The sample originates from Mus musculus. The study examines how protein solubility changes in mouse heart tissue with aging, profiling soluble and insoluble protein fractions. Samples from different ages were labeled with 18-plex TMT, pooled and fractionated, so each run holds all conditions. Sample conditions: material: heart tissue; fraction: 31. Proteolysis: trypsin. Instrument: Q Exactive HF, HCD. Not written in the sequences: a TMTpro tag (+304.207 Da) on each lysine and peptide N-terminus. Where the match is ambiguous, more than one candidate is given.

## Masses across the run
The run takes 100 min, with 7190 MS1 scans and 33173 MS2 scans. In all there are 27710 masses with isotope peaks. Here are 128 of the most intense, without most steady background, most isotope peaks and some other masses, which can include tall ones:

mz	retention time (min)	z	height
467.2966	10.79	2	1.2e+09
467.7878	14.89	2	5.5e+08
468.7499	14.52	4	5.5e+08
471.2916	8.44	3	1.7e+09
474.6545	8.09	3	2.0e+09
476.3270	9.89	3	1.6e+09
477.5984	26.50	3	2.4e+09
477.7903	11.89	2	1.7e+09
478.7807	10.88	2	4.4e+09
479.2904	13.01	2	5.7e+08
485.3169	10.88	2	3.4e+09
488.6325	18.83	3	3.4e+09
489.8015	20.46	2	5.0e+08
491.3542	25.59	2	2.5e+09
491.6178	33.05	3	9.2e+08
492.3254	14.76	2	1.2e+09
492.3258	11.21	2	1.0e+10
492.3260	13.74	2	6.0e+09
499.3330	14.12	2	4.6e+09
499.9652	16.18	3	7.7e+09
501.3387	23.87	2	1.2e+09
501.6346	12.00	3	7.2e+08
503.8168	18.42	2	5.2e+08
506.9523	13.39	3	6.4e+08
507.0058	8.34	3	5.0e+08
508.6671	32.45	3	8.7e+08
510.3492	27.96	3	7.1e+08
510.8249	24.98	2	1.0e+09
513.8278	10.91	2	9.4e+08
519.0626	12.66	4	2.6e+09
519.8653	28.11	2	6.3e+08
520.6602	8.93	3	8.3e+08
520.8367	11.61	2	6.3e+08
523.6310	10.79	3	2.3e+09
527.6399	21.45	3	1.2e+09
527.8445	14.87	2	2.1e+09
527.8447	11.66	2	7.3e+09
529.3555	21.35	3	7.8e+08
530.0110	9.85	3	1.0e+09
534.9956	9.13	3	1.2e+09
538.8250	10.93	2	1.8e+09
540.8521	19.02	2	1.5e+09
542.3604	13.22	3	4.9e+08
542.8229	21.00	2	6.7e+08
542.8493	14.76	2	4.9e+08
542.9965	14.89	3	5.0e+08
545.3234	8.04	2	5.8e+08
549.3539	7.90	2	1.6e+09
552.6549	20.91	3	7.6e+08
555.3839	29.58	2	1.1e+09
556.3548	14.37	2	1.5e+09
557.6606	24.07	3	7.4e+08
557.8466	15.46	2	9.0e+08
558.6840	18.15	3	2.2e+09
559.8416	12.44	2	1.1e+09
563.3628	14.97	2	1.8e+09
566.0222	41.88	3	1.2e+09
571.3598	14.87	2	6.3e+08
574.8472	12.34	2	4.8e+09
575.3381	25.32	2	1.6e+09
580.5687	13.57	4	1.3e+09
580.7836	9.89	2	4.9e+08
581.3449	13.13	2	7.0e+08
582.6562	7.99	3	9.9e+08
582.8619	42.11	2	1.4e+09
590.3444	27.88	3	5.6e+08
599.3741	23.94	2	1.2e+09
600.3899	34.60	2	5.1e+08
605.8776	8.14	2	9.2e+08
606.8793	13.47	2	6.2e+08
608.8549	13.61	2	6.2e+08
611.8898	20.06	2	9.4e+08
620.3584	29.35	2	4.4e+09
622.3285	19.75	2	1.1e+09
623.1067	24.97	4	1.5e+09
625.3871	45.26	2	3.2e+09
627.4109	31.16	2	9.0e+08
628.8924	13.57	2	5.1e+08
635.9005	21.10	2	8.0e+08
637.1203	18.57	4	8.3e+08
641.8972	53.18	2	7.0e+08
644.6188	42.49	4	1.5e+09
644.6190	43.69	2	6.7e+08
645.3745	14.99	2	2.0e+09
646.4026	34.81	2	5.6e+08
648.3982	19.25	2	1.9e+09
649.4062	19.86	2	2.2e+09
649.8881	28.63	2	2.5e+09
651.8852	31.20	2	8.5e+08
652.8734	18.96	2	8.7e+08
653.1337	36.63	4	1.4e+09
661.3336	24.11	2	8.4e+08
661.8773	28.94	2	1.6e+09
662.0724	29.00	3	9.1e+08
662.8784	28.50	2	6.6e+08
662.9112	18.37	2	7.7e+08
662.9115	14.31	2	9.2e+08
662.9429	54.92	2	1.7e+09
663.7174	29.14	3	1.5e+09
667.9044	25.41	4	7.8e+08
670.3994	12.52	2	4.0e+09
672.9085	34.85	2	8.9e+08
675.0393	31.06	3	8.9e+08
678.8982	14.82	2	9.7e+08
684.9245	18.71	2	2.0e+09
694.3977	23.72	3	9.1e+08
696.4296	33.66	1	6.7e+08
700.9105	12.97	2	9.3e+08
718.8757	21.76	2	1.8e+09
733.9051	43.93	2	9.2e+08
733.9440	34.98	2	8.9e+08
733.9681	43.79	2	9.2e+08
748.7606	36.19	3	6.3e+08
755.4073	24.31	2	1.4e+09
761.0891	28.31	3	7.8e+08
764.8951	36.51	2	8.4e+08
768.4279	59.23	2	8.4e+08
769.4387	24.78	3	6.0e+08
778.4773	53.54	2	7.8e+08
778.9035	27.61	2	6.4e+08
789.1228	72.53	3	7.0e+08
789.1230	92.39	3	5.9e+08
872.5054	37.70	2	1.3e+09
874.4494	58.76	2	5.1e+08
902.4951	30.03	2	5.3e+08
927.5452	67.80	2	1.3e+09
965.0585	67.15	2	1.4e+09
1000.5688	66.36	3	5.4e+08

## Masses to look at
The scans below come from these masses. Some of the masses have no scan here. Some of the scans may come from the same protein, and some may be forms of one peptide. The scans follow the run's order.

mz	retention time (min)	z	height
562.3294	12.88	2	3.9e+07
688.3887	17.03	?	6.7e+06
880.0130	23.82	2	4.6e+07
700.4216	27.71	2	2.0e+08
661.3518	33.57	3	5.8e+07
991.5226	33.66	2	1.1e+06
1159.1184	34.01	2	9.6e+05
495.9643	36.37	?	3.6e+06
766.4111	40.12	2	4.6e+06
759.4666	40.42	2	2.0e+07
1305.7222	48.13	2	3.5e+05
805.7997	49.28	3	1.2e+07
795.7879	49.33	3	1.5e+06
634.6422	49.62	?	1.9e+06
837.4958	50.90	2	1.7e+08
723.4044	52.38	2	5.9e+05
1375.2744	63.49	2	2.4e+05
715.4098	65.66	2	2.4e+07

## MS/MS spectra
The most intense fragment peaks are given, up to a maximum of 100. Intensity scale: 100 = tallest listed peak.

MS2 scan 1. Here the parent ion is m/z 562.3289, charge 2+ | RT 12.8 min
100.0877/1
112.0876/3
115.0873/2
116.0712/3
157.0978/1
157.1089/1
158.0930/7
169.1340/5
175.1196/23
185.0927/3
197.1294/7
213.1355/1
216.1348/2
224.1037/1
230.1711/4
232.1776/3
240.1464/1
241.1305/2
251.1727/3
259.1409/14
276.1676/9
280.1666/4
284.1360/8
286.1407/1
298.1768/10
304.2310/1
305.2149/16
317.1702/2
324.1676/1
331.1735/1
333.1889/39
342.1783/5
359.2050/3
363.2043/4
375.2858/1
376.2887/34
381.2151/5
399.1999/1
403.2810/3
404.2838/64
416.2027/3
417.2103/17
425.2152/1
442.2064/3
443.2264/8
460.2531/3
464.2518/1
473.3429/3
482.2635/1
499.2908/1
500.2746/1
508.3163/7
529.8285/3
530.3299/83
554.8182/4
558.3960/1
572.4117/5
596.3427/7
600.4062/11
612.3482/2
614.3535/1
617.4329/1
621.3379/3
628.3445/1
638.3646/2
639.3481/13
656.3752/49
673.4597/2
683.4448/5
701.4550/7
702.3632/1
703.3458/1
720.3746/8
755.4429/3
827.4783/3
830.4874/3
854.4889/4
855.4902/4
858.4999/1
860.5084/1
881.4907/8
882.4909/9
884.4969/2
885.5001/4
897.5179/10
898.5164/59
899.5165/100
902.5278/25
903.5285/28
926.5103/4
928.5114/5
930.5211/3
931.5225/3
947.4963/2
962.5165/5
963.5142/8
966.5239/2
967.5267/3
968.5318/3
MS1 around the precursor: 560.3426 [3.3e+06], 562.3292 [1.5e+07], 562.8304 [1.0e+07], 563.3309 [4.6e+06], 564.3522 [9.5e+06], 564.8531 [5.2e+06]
Best match: VPVTM[+15.9949]TR
P(correct): 98%
From: Titin (Ttn, A2ASS6)
Marked peaks: 530.3299 (precursor-CH4SO(2+)), 404.2838 (b1), 656.3752 (y6-CH4SO), 376.2887 (a1), 175.1196 (y1), 305.2149 (tag ion), 259.1409 (y2-NH3), 600.4062 (b3), 298.1768 (int. PVT), 276.1676 (y2), 720.3746 (y6), 701.4550 (b4), 158.0930 (y1-NH3), 683.4448 (b4-H2O), 572.4117 (a3), 280.1666 (int. PVT-H2O), 830.4874 (b5-H2O), 112.0876 (R-NH3 immonium), 931.5225 (b6-H2O), 359.2050 (y3-CH4SO), 473.3429 (a2), 460.2531 (y4-CH4SO), 673.4597 (a4), 703.3458 (y6-NH3), 702.3632 (y6-H2O), 157.1089 (y1-H2O)

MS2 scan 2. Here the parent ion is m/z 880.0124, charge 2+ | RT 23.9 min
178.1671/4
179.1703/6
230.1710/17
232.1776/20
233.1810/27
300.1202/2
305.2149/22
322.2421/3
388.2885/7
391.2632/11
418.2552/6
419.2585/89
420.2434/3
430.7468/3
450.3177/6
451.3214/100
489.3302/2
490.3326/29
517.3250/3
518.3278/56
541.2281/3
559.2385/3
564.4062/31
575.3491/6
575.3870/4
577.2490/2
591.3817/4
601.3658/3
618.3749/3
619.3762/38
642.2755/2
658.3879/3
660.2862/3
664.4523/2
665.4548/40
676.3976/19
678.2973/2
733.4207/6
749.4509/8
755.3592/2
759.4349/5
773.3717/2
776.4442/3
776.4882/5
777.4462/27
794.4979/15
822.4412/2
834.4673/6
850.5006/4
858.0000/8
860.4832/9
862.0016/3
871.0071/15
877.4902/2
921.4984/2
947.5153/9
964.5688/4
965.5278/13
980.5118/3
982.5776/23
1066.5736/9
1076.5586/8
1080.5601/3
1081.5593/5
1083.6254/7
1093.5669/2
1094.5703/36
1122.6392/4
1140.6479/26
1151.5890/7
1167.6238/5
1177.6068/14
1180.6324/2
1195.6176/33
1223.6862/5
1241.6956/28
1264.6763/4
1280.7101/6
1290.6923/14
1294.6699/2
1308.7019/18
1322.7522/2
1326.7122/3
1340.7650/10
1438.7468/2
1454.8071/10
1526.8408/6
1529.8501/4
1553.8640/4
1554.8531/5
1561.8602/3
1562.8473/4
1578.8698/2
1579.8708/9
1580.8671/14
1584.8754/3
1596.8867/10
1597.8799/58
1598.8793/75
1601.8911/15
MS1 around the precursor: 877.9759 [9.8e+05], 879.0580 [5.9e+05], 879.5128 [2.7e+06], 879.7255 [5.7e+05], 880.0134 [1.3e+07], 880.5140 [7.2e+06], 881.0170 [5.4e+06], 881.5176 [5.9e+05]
Best match: NVTGTTSETIK
P(correct): 99%
From: Titin (Ttn, A2ASS6)
Marked peaks: 451.3214 (y1), 419.2585 (b1), 518.3278 (b2), 665.4548 (y3), 619.3762 (b3), 1094.5703 (b8), 1195.6176 (b9), 564.4062 (y2), 490.3326 (a2), 1241.6956 (y9), 777.4462 (b5), 1140.6479 (y8), 982.5776 (y6), 305.2149 (tag ion), 676.3976 (b4), 1308.7019 (b10), 794.4979 (y4), 871.0071 (precursor-H2O(2+)), 1177.6068 (b9-H2O), 1290.6923 (b10-H2O), 965.5278 (b7), 391.2632 (a1), 1340.7650 (y10), 947.5153 (b7-H2O), 1066.5736 (a8), 860.4832 (b6-H2O), 1076.5586 (b8-H2O), 749.4509 (a5), 1083.6254 (y7), 1280.7101 (a10), 1167.6238 (a9), 759.4349 (b5-H2O), 1223.6862 (y9-H2O), 776.4882 (y4-H2O), 591.3817 (a3), 1122.6392 (y8-H2O), 964.5688 (y6-H2O), 601.3658 (b3-H2O), 658.3879 (b4-H2O), 1322.7522 (y10-H2O)

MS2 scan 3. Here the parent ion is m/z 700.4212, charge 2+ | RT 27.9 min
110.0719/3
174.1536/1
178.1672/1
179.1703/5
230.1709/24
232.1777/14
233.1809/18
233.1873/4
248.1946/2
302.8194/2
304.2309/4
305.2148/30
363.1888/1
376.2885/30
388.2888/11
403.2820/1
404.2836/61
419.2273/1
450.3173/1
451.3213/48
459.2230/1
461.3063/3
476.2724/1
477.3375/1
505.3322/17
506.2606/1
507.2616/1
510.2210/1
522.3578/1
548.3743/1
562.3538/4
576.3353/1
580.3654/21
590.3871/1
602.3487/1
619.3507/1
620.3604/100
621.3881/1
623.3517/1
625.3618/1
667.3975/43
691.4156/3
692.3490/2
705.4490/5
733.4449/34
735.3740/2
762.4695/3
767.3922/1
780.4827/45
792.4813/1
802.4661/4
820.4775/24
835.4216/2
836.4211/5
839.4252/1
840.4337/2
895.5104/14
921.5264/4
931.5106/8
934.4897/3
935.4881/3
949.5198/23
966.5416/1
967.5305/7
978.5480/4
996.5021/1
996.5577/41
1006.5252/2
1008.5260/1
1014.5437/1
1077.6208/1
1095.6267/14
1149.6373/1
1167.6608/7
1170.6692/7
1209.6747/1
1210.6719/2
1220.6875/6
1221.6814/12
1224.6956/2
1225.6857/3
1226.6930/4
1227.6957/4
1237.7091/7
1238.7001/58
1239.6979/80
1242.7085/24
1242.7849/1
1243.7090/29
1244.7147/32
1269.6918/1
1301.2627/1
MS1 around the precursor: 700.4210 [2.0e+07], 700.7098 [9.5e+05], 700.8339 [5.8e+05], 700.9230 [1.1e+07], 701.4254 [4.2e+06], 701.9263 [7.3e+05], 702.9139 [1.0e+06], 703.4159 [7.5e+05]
Best match: VTDLSEK
P(correct): 99%
From: Titin (Ttn, A2ASS6)
Marked peaks: 620.3604 (b3), 404.2836 (b1), 451.3213 (y1), 780.4827 (y4), 667.3975 (y3), 996.5577 (y6), 733.4449 (b4), 376.2885 (a1), 305.2148 (tag ion), 820.4775 (b5), 949.5198 (b6), 580.3654 (y2), 505.3322 (b2), 895.5104 (y5), 931.5106 (b6-H2O), 705.4490 (a4), 802.4661 (b5-H2O), 921.5264 (a6), 562.3538 (y2-H2O), 978.5480 (y6-H2O), 762.4695 (y4-H2O), 691.4156 (precursor-H2O(2+)), 792.4813 (a5), 602.3487 (b3-H2O), 477.3375 (a2)

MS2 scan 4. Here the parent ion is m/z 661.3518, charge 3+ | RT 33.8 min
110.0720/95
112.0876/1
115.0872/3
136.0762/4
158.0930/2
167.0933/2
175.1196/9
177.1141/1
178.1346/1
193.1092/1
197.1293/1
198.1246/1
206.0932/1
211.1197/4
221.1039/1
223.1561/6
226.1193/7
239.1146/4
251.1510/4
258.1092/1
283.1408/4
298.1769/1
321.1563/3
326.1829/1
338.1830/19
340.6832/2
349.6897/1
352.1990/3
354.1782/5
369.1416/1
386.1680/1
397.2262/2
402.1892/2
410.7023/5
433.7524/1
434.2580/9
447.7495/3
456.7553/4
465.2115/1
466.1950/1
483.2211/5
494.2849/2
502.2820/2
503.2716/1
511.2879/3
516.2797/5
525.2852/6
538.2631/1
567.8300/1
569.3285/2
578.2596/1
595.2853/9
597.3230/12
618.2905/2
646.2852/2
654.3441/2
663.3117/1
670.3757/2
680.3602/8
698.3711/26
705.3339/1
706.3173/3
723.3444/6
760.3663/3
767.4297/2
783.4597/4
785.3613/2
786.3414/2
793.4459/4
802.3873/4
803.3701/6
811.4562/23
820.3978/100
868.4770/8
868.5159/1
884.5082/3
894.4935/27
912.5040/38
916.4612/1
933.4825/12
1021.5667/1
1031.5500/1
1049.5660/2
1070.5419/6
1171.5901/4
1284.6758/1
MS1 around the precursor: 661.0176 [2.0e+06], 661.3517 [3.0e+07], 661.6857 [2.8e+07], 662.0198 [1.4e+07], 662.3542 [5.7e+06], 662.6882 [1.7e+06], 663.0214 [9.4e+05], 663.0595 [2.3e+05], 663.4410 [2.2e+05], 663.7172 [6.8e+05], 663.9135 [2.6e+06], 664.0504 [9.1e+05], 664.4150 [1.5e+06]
Best match: EYTLTHLPQGAEYR
P(correct): 99%
From: Titin (Ttn, A2ASS6)
Marked peaks: 820.3978 (y7), 110.0720 (H immonium), 912.5040 (b5), 894.4935 (b5-H2O), 698.3711 (b3), 811.4562 (b4), 338.1830 (y2), 933.4825 (y8), 597.3230 (b2), 175.1196 (y1), 434.2580 (b1), 595.2853 (y5), 680.3602 (b3-H2O), 226.1193 (int. PQ), 525.2852 (b6(2+)), 803.3701 (y7-NH3), 723.3444 (y6), 1070.5419 (y9), 223.1561 (int. HL-CO), 516.2797 (b6-H2O(2+)), 354.1782 (int. PQGA), 410.7023 (y7(2+)), 483.2211 (int. PQGAE), 283.1408 (int. PQG), 783.4597 (a4), 793.4459 (b4-H2O), 239.1146 (int. TH), 251.1510 (int. HL), 211.1197 (int. TH-CO), 136.0762 (Y immonium), 1171.5901 (y10), 802.3873 (y7-H2O), 321.1563 (y2-NH3), 706.3173 (y6-NH3), 884.5082 (a5), 352.1990 (int. LTH), 158.0930 (y1-NH3), 646.2852 (int. PQGAEY), 402.1892 (y7-NH3(2+)), 670.3757 (a3), 569.3285 (a2), 1049.5660 (b6), 578.2596 (y5-NH3), 198.1246 (int. PQ-CO), 1021.5667 (a6), 1284.6758 (y11), 538.2631 (y4), 258.1092 (int. GAE), 1031.5500 (b6-H2O), 112.0876 (R-NH3 immonium), 916.4612 (y8-NH3), 705.3339 (y6-H2O), 221.1039 (int. TH-H2O), 386.1680 (int. QGAE)

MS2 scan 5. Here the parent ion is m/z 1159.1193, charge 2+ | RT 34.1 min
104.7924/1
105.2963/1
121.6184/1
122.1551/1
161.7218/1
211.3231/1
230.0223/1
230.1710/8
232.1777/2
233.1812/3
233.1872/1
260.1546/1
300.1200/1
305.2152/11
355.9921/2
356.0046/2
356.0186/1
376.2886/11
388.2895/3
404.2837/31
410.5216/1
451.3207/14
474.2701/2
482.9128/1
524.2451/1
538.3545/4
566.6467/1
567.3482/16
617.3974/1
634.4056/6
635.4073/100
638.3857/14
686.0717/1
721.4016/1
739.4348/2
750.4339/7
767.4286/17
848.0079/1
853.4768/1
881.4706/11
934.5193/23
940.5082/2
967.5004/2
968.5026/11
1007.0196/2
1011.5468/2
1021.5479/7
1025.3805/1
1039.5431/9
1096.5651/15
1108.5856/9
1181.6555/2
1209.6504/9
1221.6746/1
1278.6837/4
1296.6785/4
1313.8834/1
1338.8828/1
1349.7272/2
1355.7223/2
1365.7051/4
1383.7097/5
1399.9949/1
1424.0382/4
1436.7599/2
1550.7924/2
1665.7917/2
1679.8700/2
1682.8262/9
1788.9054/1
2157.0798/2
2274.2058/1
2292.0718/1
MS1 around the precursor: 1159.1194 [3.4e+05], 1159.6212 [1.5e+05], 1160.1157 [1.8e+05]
Best match: VYAENSAGLSSPSDPSK
P(correct): 99%
From: Titin (Ttn, A2ASS6)
Marked peaks: 635.4073 (y3), 404.2837 (b1), 934.5193 (y6), 767.4286 (b4), 567.3482 (b2), 1096.5651 (b8), 638.3857 (b3), 451.3207 (y1), 881.4706 (b5), 376.2886 (a1), 305.2152 (tag ion), 968.5026 (b6), 1209.6504 (b9), 1039.5431 (b7), 1108.5856 (y8), 1682.8262 (b14), 750.4339 (y4), 1021.5479 (y7), 1383.7097 (b11), 1278.6837 (y10), 538.3545 (y2), 1296.6785 (b10), 1365.7051 (b11-H2O), 940.5082 (a6), 1181.6555 (a9), 1436.7599 (y12), 1011.5468 (a7), 1550.7924 (y13), 739.4348 (a4), 1355.7223 (a11), 1349.7272 (y11), 1665.7917 (b14-NH3), 617.3974 (y3-H2O), 1221.6746 (y9), 300.1200 (int. PSD), 853.4768 (a5)

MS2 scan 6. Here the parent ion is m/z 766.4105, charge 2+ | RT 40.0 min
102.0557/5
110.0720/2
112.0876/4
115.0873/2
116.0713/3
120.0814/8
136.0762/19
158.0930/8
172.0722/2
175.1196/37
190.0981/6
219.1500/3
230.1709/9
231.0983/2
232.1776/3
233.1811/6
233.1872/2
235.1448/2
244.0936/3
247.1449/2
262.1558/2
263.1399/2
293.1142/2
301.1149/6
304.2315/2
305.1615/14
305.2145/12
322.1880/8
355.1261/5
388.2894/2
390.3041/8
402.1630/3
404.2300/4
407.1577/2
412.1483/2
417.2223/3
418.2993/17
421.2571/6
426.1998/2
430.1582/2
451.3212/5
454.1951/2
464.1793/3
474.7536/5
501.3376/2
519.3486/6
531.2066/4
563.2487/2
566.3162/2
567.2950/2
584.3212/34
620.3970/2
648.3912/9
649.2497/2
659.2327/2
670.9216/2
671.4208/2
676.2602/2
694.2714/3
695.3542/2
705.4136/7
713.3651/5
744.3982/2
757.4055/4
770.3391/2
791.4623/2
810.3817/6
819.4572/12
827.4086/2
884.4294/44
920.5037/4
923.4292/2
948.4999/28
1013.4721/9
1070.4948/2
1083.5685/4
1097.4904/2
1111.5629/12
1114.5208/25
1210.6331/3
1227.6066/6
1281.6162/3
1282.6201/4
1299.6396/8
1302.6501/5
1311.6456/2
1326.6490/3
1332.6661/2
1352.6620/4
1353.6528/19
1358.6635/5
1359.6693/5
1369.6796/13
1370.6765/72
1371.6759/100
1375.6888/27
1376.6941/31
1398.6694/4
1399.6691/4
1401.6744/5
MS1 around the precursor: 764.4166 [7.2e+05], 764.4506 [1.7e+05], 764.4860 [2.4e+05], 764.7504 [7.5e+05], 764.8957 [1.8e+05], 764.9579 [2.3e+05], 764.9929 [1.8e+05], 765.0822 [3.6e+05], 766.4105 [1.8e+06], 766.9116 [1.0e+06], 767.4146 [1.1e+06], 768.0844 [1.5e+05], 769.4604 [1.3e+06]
Best match: LTEGNEYVFR
P(correct): 99%
From: Titin (Ttn, A2ASS6)
Marked peaks: 884.4294 (y7), 175.1196 (y1), 584.3212 (y4), 948.4999 (b6), 1114.5208 (y9), 136.0762 (Y immonium), 418.2993 (b1), 305.1615 (y2-NH3), 305.2145 (tag ion), 819.4572 (b5), 1111.5629 (b7), 1013.4721 (y8), 648.3912 (b3), 390.3041 (a1), 120.0814 (F immonium), 322.1880 (y2), 158.0930 (y1-NH3), 705.4136 (b4), 301.1149 (int. EGN), 421.2571 (y3), 810.3817 (y6-NH3), 519.3486 (b2), 102.0557 (E immonium), 713.3651 (y5), 920.5037 (a6), 404.2300 (y3-NH3), 1083.5685 (a7), 757.4055 (precursor-H2O(2+)), 112.0876 (R-NH3 immonium), 464.1793 (int. GNEY), 1210.6331 (b8), 244.0936 (int. NE), 402.1630 (int. TEGN), 219.1500 (int. VF-CO), 827.4086 (y6), 567.2950 (y4-NH3), 263.1399 (int. YV), 620.3970 (a3), 235.1448 (int. YV-CO), 501.3376 (b2-H2O), 293.1142 (int. EY), 231.0983 (int. TE), 407.1577 (int. NEY), 791.4623 (a5), 172.0722 (int. GN), 430.1582 (int. EGNE), 247.1449 (int. VF), 695.3542 (y5-H2O), 1097.4904 (y9-NH3)

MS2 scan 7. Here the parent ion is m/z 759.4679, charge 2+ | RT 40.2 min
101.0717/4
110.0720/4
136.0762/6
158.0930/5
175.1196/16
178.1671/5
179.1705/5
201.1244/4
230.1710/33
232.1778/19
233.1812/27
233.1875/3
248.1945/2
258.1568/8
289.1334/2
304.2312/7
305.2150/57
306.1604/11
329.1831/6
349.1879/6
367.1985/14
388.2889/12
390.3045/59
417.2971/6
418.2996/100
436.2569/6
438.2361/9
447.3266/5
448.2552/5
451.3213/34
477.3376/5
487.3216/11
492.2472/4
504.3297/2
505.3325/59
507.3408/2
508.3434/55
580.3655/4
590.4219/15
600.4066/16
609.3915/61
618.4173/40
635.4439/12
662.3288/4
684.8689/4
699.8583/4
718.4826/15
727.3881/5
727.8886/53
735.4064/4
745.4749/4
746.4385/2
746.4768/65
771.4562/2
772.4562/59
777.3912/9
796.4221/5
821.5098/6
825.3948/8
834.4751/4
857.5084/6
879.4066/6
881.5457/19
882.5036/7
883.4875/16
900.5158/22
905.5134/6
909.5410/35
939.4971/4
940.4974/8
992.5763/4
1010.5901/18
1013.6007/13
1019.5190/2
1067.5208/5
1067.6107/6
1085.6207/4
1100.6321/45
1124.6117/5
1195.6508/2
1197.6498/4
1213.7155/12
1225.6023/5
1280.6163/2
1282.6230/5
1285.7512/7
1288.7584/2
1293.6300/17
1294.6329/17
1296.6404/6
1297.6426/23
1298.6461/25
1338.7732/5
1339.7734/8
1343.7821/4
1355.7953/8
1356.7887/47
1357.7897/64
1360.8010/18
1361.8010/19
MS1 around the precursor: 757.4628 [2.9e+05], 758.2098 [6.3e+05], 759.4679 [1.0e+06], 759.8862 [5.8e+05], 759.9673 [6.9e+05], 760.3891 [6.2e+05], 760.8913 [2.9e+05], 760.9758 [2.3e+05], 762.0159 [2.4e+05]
Best match: ISLQYTGK
P(correct): 99%
From: Titin (Ttn, A2ASS6)
Marked peaks: 418.2996 (b1), 746.4768 (b4), 609.3915 (y3), 390.3045 (a1), 772.4562 (y4), 505.3325 (b2), 305.2150 (tag ion), 508.3434 (y2), 1100.6321 (y7), 618.4173 (b3), 909.5410 (b5), 451.3213 (y1), 900.5158 (y5), 881.5457 (a5), 1010.5901 (b6), 600.4066 (b3-H2O), 883.4875 (y5-NH3), 590.4219 (a3), 718.4826 (a4), 1013.6007 (y6), 487.3216 (b2-H2O), 882.5036 (y5-H2O), 136.0762 (Y immonium), 1067.6107 (b7), 329.1831 (int. SLQ), 477.3376 (a2), 101.0717 (Q immonium), 992.5763 (b6-H2O), 201.1244 (int. SL), 492.2472 (int. SLQY)

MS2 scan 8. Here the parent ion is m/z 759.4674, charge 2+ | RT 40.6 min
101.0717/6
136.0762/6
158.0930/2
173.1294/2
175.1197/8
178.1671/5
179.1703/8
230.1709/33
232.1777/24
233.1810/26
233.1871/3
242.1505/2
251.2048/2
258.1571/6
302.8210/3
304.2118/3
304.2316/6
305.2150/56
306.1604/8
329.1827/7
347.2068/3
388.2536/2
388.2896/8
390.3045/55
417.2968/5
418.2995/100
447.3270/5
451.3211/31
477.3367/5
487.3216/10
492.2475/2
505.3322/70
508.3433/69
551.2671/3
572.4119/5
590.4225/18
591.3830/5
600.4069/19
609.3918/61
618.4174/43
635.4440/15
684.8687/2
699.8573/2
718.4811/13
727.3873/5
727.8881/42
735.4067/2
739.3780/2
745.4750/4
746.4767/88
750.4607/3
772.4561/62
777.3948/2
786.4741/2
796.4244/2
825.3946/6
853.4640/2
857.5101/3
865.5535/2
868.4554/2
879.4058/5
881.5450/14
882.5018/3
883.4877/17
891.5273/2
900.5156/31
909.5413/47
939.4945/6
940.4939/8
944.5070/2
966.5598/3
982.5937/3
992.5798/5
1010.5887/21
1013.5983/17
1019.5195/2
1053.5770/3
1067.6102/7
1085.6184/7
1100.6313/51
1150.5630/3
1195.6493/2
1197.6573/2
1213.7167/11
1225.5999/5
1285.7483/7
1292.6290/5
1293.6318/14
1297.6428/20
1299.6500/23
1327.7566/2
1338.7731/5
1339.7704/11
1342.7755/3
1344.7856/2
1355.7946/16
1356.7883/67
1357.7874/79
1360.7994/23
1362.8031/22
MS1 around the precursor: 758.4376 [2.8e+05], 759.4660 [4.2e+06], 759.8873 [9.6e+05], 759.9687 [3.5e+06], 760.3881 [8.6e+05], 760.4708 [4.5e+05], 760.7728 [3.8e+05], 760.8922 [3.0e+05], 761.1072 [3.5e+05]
The same precursor as scan 7 and at about the same time. Shared peaks include that scan's b7, y1, y2, y3, y4, y5, y6 and y7.
Best match: ISLQYTGK
P(correct): 99%
From: Titin (Ttn, A2ASS6)
Marked peaks: 418.2995 (b1), 746.4767 (b4), 505.3322 (b2), 508.3433 (y2), 772.4561 (y4), 609.3918 (y3), 305.2150 (tag ion), 390.3045 (a1), 1100.6313 (y7), 909.5413 (b5), 618.4174 (b3), 451.3211 (y1), 900.5156 (y5), 1010.5887 (b6), 600.4069 (b3-H2O), 590.4225 (a3), 1013.5983 (y6), 883.4877 (y5-NH3), 881.5450 (a5), 718.4811 (a4), 487.3216 (b2-H2O), 329.1827 (int. SLQ), 1067.6102 (b7), 136.0762 (Y immonium), 101.0717 (Q immonium), 992.5798 (b6-H2O), 591.3830 (y3-H2O), 477.3367 (a2), 982.5937 (a6), 882.5018 (y5-H2O), 750.4607 (precursor-H2O(2+)), 492.2475 (int. SLQY), 242.1505 (int. LQ), 891.5273 (b5-H2O)

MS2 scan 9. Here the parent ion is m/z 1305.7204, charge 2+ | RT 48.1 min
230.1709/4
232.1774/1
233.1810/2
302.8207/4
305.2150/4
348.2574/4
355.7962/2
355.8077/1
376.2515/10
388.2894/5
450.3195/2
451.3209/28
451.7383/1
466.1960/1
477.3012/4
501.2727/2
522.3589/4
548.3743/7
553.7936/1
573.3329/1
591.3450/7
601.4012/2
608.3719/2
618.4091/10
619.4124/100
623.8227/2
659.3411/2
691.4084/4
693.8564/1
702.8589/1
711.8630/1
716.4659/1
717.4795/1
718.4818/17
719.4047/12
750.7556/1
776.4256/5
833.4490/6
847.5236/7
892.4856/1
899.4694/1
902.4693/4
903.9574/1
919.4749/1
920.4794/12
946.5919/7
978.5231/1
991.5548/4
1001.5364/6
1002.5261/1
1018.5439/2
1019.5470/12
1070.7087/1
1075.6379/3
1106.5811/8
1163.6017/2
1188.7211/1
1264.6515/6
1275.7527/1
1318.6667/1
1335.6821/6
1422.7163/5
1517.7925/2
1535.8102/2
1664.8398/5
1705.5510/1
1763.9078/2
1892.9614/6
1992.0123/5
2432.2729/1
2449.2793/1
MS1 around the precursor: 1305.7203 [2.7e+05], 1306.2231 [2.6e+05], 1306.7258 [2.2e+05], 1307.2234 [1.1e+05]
Best match: ATNQGGSVSGTASLEVEVPAK
P(correct): 99%
From: Titin (Ttn, A2ASS6)
Marked peaks: 619.4124 (y3), 451.3209 (y1), 718.4818 (y4), 920.4794 (b7), 1019.5470 (b8), 719.4047 (b4), 376.2515 (b1), 1106.5811 (b9), 946.5919 (y6), 847.5236 (y5), 591.3450 (b3), 1892.9614 (b17), 1264.6515 (b11), 833.4490 (b6), 1335.6821 (b12), 1001.5364 (b8-H2O), 1664.8398 (b15), 776.4256 (b5), 1422.7163 (b13), 1992.0123 (b18), 477.3012 (b2), 305.2150 (tag ion), 691.4084 (a4), 522.3589 (y2), 991.5548 (a8), 348.2574 (a1), 902.4693 (b7-H2O), 1075.6379 (y7), 1763.9078 (b16), 1517.7925 (b14-H2O), 1535.8102 (b14), 601.4012 (y3-H2O), 1163.6017 (b10), 1275.7527 (y9), 892.4856 (a7), 1002.5261 (b8-NH3), 1188.7211 (y8), 573.3329 (b3-H2O), 1318.6667 (b12-NH3)

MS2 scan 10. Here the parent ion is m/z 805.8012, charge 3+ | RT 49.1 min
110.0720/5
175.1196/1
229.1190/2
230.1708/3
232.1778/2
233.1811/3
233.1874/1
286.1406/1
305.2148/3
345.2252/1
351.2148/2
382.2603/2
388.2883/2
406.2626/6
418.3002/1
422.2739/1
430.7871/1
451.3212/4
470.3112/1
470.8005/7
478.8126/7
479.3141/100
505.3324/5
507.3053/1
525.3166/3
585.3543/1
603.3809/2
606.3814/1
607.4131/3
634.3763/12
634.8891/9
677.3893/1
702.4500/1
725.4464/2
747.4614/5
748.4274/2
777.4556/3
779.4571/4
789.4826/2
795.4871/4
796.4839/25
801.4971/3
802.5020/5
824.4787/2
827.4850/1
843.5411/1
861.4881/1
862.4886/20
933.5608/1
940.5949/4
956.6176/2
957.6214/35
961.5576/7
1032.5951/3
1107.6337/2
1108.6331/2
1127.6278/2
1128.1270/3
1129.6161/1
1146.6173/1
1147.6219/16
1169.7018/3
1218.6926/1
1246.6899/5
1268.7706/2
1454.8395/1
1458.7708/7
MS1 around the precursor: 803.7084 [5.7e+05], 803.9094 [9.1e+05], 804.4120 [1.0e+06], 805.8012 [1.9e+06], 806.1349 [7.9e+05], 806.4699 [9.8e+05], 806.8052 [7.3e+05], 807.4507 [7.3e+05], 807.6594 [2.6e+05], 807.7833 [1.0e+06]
Best match: TVELDVADVPDPPRGVK
P(correct): 99%
From: Titin (Ttn, A2ASS6)
Marked peaks: 479.3141 (y6(2+)), 957.6214 (y6), 862.4886 (b5), 1147.6219 (b8), 634.3763 (b3), 634.8891 (y9(2+)), 470.8005 (y6-NH3(2+)), 1458.7708 (b11), 961.5576 (b6), 406.2626 (b1), 505.3324 (b2), 1246.6899 (b9), 747.4614 (b4), 451.3212 (y1), 940.5949 (y6-NH3), 305.2148 (tag ion), 1032.5951 (b7), 1169.7018 (y8), 607.4131 (y3), 777.4556 (y12(2+)), 351.2148 (int. PPR), 382.2603 (y4(2+)), 1268.7706 (y9), 229.1190 (int. VE), 585.3543 (y8(2+)), 430.7871 (y5(2+)), 507.3053 (int. PPRGV), 1129.6161 (b8-H2O), 606.3814 (a3), 286.1406 (int. DVA), 843.5411 (y5-NH3), 422.2739 (y5-NH3(2+)), 1454.8395 (y11), 933.5608 (a6), 1218.6926 (a9)

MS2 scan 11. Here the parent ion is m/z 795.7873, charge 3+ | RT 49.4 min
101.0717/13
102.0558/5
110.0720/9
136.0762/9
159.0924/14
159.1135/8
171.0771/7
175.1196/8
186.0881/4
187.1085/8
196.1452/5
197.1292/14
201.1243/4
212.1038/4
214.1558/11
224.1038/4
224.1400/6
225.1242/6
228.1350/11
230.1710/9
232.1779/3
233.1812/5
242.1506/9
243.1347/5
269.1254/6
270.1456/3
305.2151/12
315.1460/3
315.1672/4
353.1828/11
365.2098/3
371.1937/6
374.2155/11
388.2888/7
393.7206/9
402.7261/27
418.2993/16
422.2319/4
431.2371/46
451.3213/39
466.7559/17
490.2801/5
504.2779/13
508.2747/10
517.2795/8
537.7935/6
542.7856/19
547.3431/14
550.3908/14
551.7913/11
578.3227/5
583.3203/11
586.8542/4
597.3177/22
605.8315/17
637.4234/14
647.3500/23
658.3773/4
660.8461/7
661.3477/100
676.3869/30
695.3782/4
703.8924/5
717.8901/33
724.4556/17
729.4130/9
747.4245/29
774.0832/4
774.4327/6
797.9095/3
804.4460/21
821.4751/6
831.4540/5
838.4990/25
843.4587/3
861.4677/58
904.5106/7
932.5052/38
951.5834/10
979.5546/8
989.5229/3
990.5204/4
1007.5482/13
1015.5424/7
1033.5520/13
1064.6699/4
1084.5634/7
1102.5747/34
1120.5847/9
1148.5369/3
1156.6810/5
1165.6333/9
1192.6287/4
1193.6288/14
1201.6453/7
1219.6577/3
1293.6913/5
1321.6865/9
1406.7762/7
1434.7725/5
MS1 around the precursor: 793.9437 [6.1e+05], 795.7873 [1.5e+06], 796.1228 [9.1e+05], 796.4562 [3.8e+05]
Best match: RESGTTAWQLINSSVK
P(correct): 99%
From: Titin (Ttn, A2ASS6)
Marked peaks: 661.3477 (b9(2+)), 451.3213 (y1), 717.8901 (b10(2+)), 838.4990 (y5), 597.3177 (b8(2+)), 724.4556 (y4), 159.0924 (W immonium), 637.4234 (y3), 550.3908 (y2), 1193.6288 (b8), 101.0717 (Q immonium), 1007.5482 (b7), 504.2779 (b7(2+)), 305.2151 (tag ion), 951.5834 (y6), 1165.6333 (a8), 1321.6865 (b9), 979.5546 (a7), 1406.7762 (a10), 774.4327 (b11(2+)), 821.4751 (y5-NH3), 1434.7725 (b10), 831.4540 (b12(2+)), 1293.6913 (a9), 102.0558 (E immonium), 990.5204 (b7-NH3), 315.1672 (int. INS), 1064.6699 (y7)

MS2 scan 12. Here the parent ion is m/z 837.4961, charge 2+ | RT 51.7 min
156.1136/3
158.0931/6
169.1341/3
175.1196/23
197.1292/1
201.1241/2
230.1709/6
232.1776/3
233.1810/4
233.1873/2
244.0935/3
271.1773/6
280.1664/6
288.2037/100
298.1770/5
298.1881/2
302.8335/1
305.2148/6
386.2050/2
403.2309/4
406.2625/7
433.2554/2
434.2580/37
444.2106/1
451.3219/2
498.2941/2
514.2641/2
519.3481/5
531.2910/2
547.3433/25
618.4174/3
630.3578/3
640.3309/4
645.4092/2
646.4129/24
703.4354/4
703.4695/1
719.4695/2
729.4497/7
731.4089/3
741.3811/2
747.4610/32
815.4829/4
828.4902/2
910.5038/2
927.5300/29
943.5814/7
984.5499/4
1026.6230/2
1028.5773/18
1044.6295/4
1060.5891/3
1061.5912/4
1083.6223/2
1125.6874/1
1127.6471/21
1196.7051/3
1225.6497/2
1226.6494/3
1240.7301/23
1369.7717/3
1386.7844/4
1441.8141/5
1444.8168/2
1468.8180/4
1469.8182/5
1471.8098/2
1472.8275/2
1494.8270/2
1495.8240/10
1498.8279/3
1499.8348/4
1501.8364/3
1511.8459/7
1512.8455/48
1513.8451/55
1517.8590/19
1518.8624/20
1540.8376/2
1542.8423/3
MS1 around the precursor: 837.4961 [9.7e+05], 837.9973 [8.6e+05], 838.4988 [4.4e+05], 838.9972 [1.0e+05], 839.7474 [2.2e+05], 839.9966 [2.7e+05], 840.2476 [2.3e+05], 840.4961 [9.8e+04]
Best match: EIVTPVTVQDLR
P(correct): 99%
From: Titin (Ttn, A2ASS6)
Marked peaks: 288.2037 (y2), 434.2580 (b1), 747.4610 (b4), 927.5300 (y8), 547.3433 (b2), 646.4129 (b3), 1240.7301 (y11), 175.1196 (y1), 1127.6471 (y10), 1028.5773 (y9), 729.4497 (b4-H2O), 943.5814 (b6), 406.2625 (a1), 271.1773 (y2-NH3), 305.2148 (tag ion), 280.1664 (int. VTP-H2O), 158.0931 (y1-NH3), 519.3481 (a2), 298.1770 (int. VTP), 1386.7844 (b10), 640.3309 (int. PVTVQD), 1044.6295 (b7), 403.2309 (y3), 731.4089 (y6), 630.3578 (y5), 244.0935 (int. QD), 618.4174 (a3), 169.1341 (int. PV-CO), 531.2910 (y4), 514.2641 (y4-NH3), 910.5038 (y8-NH3), 201.1241 (int. VT), 828.4902 (precursor-H2O(2+)), 386.2050 (y3-NH3), 1026.6230 (b7-H2O), 719.4695 (a4), 444.2106 (int. TVQD), 1125.6874 (b8-H2O), 197.1292 (int. PV)

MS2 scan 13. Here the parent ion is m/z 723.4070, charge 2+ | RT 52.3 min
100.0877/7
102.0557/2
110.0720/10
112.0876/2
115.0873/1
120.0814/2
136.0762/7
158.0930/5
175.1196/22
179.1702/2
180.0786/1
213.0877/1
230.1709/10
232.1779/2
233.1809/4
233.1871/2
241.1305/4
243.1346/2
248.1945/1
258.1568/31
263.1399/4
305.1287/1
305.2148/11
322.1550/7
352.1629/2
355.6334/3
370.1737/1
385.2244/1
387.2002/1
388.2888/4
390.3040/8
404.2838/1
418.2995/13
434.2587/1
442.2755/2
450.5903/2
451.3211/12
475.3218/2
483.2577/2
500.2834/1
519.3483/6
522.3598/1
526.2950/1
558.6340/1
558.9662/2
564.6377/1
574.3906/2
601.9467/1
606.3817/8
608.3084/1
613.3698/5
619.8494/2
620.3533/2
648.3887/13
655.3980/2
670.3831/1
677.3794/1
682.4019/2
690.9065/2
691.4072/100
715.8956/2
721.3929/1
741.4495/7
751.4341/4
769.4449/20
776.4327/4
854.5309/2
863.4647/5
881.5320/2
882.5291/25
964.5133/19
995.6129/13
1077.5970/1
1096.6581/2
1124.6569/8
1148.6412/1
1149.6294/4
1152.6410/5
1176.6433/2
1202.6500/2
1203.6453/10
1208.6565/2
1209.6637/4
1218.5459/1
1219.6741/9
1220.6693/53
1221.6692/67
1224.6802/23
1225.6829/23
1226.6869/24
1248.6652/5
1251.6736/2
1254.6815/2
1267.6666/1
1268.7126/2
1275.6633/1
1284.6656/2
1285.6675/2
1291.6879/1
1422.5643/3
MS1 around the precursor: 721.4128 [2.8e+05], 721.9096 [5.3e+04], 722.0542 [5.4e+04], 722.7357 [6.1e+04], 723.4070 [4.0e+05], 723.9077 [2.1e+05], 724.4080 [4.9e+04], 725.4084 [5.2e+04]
Best match: ITSYLLEM[+15.9949]R
P(correct): 99%
From: Titin (Ttn, A2ASS6)
Marked peaks: 691.4072 (precursor-CH4SO(2+)), 258.1568 (y2-CH4SO), 882.5291 (b5), 175.1196 (y1), 769.4449 (b4), 964.5133 (y8-CH4SO), 995.6129 (b6), 418.2995 (b1), 305.2148 (tag ion), 1124.6569 (b7), 606.3817 (b3), 390.3040 (a1), 741.4495 (a4), 136.0762 (Y immonium), 322.1550 (y2), 519.3483 (b2), 863.4647 (y7-CH4SO), 158.0930 (y1-NH3), 613.3698 (y5-CH4SO), 776.4327 (y6-CH4SO), 751.4341 (b4-H2O), 1096.6581 (a7), 112.0876 (R-NH3 immonium), 854.5309 (a5), 102.0557 (E immonium), 305.1287 (y2-NH3), 387.2002 (y3-CH4SO), 500.2834 (y4-CH4SO)

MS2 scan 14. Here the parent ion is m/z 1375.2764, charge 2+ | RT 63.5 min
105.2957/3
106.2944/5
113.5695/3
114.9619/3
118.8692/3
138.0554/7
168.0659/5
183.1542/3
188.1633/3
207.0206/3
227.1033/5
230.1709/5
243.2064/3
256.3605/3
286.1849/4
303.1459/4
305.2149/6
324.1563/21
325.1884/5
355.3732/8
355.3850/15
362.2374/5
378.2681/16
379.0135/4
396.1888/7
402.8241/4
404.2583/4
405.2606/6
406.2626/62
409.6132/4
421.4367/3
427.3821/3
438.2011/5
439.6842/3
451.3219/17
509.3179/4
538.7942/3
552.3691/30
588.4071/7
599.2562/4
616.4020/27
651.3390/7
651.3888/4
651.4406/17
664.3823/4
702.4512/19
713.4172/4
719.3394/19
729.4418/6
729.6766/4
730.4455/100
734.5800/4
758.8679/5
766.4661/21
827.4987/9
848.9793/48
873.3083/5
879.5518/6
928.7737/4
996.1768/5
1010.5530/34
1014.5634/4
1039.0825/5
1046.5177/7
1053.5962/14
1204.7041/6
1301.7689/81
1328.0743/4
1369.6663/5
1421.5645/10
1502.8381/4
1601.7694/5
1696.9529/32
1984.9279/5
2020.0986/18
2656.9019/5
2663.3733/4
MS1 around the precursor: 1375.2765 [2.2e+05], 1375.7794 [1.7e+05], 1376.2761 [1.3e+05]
Best match: TPLNPPEPPSNPPEVLDVTK
P(correct): 99%
From: Titin (Ttn, A2ASS6)
Marked peaks: 730.4455 (b4), 1301.7689 (y9), 406.2626 (b1), 848.9793 (y13(2+)), 1010.5530 (y16(2+)), 1696.9529 (y13), 552.3691 (y2), 616.4020 (b3), 766.4661 (y4), 324.1563 (int. PPE), 702.4512 (a4), 2020.0986 (y16), 651.4406 (y3), 451.3219 (y1), 378.2681 (a1), 1053.5962 (b7), 827.4987 (b5), 588.4071 (a3), 396.1888 (int. PPSN), 651.3390 (int. PPEVLD), 305.2149 (tag ion), 879.5518 (y5), 227.1033 (int. PE), 325.1884 (int. PLN), 438.2011 (int. NPPE), 1502.8381 (y11), 713.4172 (b4-NH3)

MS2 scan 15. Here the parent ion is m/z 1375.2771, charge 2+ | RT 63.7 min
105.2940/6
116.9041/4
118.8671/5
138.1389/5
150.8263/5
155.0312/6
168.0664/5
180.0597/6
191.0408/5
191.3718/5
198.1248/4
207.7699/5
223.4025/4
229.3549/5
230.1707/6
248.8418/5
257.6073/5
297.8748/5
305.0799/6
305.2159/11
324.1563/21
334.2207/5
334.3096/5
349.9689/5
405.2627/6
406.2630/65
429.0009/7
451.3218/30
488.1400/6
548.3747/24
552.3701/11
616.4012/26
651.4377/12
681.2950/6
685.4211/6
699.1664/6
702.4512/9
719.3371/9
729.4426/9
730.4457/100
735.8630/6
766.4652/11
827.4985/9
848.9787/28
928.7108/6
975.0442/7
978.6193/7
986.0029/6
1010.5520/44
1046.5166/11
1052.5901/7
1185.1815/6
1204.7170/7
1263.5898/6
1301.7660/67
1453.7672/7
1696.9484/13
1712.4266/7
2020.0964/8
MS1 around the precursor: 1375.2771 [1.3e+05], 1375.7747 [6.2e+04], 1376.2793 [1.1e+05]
Same precursor as scan 14 and at about the same time. The peaks in common include that scan's y2, y3, y4, y9, y13, y13(2+), y16 and y16(2+).
Best match: TPLNPPEPPSNPPEVLDVTK
P(correct): 99%
From: Titin (Ttn, A2ASS6)
Marked peaks: 730.4457 (b4), 1301.7660 (y9), 406.2630 (b1), 1010.5520 (y16(2+)), 451.3218 (y1), 848.9787 (y13(2+)), 616.4012 (b3), 324.1563 (int. PPE), 1696.9484 (y13), 651.4377 (y3), 552.3701 (y2), 766.4652 (y4), 305.2159 (tag ion), 827.4985 (b5), 702.4512 (a4), 2020.0964 (y16), 1204.7170 (y8), 978.6193 (y6)

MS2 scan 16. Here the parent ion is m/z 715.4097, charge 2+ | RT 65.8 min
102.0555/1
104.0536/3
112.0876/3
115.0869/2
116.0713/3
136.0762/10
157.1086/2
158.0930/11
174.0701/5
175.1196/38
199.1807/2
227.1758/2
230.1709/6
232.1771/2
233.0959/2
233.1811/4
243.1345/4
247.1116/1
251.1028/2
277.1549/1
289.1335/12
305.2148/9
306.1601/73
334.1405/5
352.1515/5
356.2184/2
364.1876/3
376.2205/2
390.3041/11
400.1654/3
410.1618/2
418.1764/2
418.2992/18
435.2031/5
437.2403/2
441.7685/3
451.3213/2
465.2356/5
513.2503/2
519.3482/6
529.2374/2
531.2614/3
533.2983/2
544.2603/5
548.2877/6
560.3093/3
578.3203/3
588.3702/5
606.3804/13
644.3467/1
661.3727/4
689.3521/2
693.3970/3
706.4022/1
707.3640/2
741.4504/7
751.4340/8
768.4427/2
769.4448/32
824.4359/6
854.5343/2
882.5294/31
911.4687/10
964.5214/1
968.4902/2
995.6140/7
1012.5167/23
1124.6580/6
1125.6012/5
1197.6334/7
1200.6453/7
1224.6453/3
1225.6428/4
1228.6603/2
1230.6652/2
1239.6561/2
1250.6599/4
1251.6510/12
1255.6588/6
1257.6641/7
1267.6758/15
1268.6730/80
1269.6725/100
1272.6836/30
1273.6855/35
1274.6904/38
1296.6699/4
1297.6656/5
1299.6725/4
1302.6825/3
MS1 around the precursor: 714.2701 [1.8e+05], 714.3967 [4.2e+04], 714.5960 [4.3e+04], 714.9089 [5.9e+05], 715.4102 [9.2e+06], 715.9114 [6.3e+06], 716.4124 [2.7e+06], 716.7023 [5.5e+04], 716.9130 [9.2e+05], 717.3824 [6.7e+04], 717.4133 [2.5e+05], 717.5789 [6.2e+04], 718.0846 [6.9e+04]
Against scan 13, this peptide measures about 15.99 Da lighter. The peaks in common include that scan's b1, b2, b3, b4, b5, b6, b7 and y1. Moved by the same mass: that scan's y2 to 306.1601.
Best match: ITSYLLEMR
P(correct): 99%
From: Titin (Ttn, A2ASS6)
Marked peaks: 306.1601 (y2), 175.1196 (y1), 769.4448 (b4), 882.5294 (b5), 1012.5167 (y8), 418.2992 (b1), 606.3804 (b3), 289.1335 (y2-NH3), 158.0930 (y1-NH3), 390.3041 (a1), 136.0762 (Y immonium), 911.4687 (y7), 305.2148 (tag ion), 751.4340 (b4-H2O), 741.4504 (a4), 995.6140 (b6), 1124.6580 (b7), 548.2877 (y4), 824.4359 (y6), 519.3482 (b2), 352.1515 (int. TSY), 435.2031 (y3), 588.3702 (b3-H2O), 465.2356 (int. TSYL), 334.1405 (int. TSY-H2O), 661.3727 (y5), 243.1345 (int. LE), 112.0876 (R-NH3 immonium), 104.0536 (M immonium), 531.2614 (y4-NH3), 364.1876 (int. SYL), 251.1028 (int. SY), 157.1086 (y1-H2O), 199.1807 (int. LL-CO), 356.2184 (int. LLE), 418.1764 (y3-NH3), 227.1758 (int. LL), 854.5343 (a5), 706.4022 (precursor-H2O(2+)), 644.3467 (y5-NH3), 277.1549 (int. YL), 102.0555 (E immonium)

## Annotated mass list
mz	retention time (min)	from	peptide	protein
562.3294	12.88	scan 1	VPVTM[+15.9949]TR	Ttn
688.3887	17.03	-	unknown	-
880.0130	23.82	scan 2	NVTGTTSETIK	Ttn
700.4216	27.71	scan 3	VTDLSEK	Ttn
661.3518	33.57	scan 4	EYTLTHLPQGAEYR	Ttn
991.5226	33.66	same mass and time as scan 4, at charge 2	EYTLTHLPQGAEYR	Ttn
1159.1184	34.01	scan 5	VYAENSAGLSSPSDPSK	Ttn
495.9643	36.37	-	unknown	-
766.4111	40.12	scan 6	LTEGNEYVFR	Ttn
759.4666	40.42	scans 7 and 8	ISLQYTGK	Ttn
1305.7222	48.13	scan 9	ATNQGGSVSGTASLEVEVPAK	Ttn
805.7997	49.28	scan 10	TVELDVADVPDPPRGVK	Ttn
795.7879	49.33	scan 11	RESGTTAWQLINSSVK	Ttn
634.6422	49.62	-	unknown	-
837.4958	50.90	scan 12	EIVTPVTVQDLR	Ttn
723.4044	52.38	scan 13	ITSYLLEM[+15.9949]R	Ttn
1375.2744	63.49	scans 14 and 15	TPLNPPEPPSNPPEVLDVTK	Ttn
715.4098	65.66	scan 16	ITSYLLEMR	Ttn

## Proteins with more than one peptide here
- Scans 1, 2, 3, 4, 5, 6, 7, 8, 9, 10, 11, 12, 13, 14, 15 and 16: 13 peptides of Titin (Ttn, A2ASS6). These scans cover residues 29215-29221, 29620-29636, 30366-30374, 30570-30585, 30883-30890, 31511-31522, 31604-31614, 31685-31694, 31773-31779, 31880-31893, 32113-32132, 32793-32813 and 32902-32918 of its 35213 residues.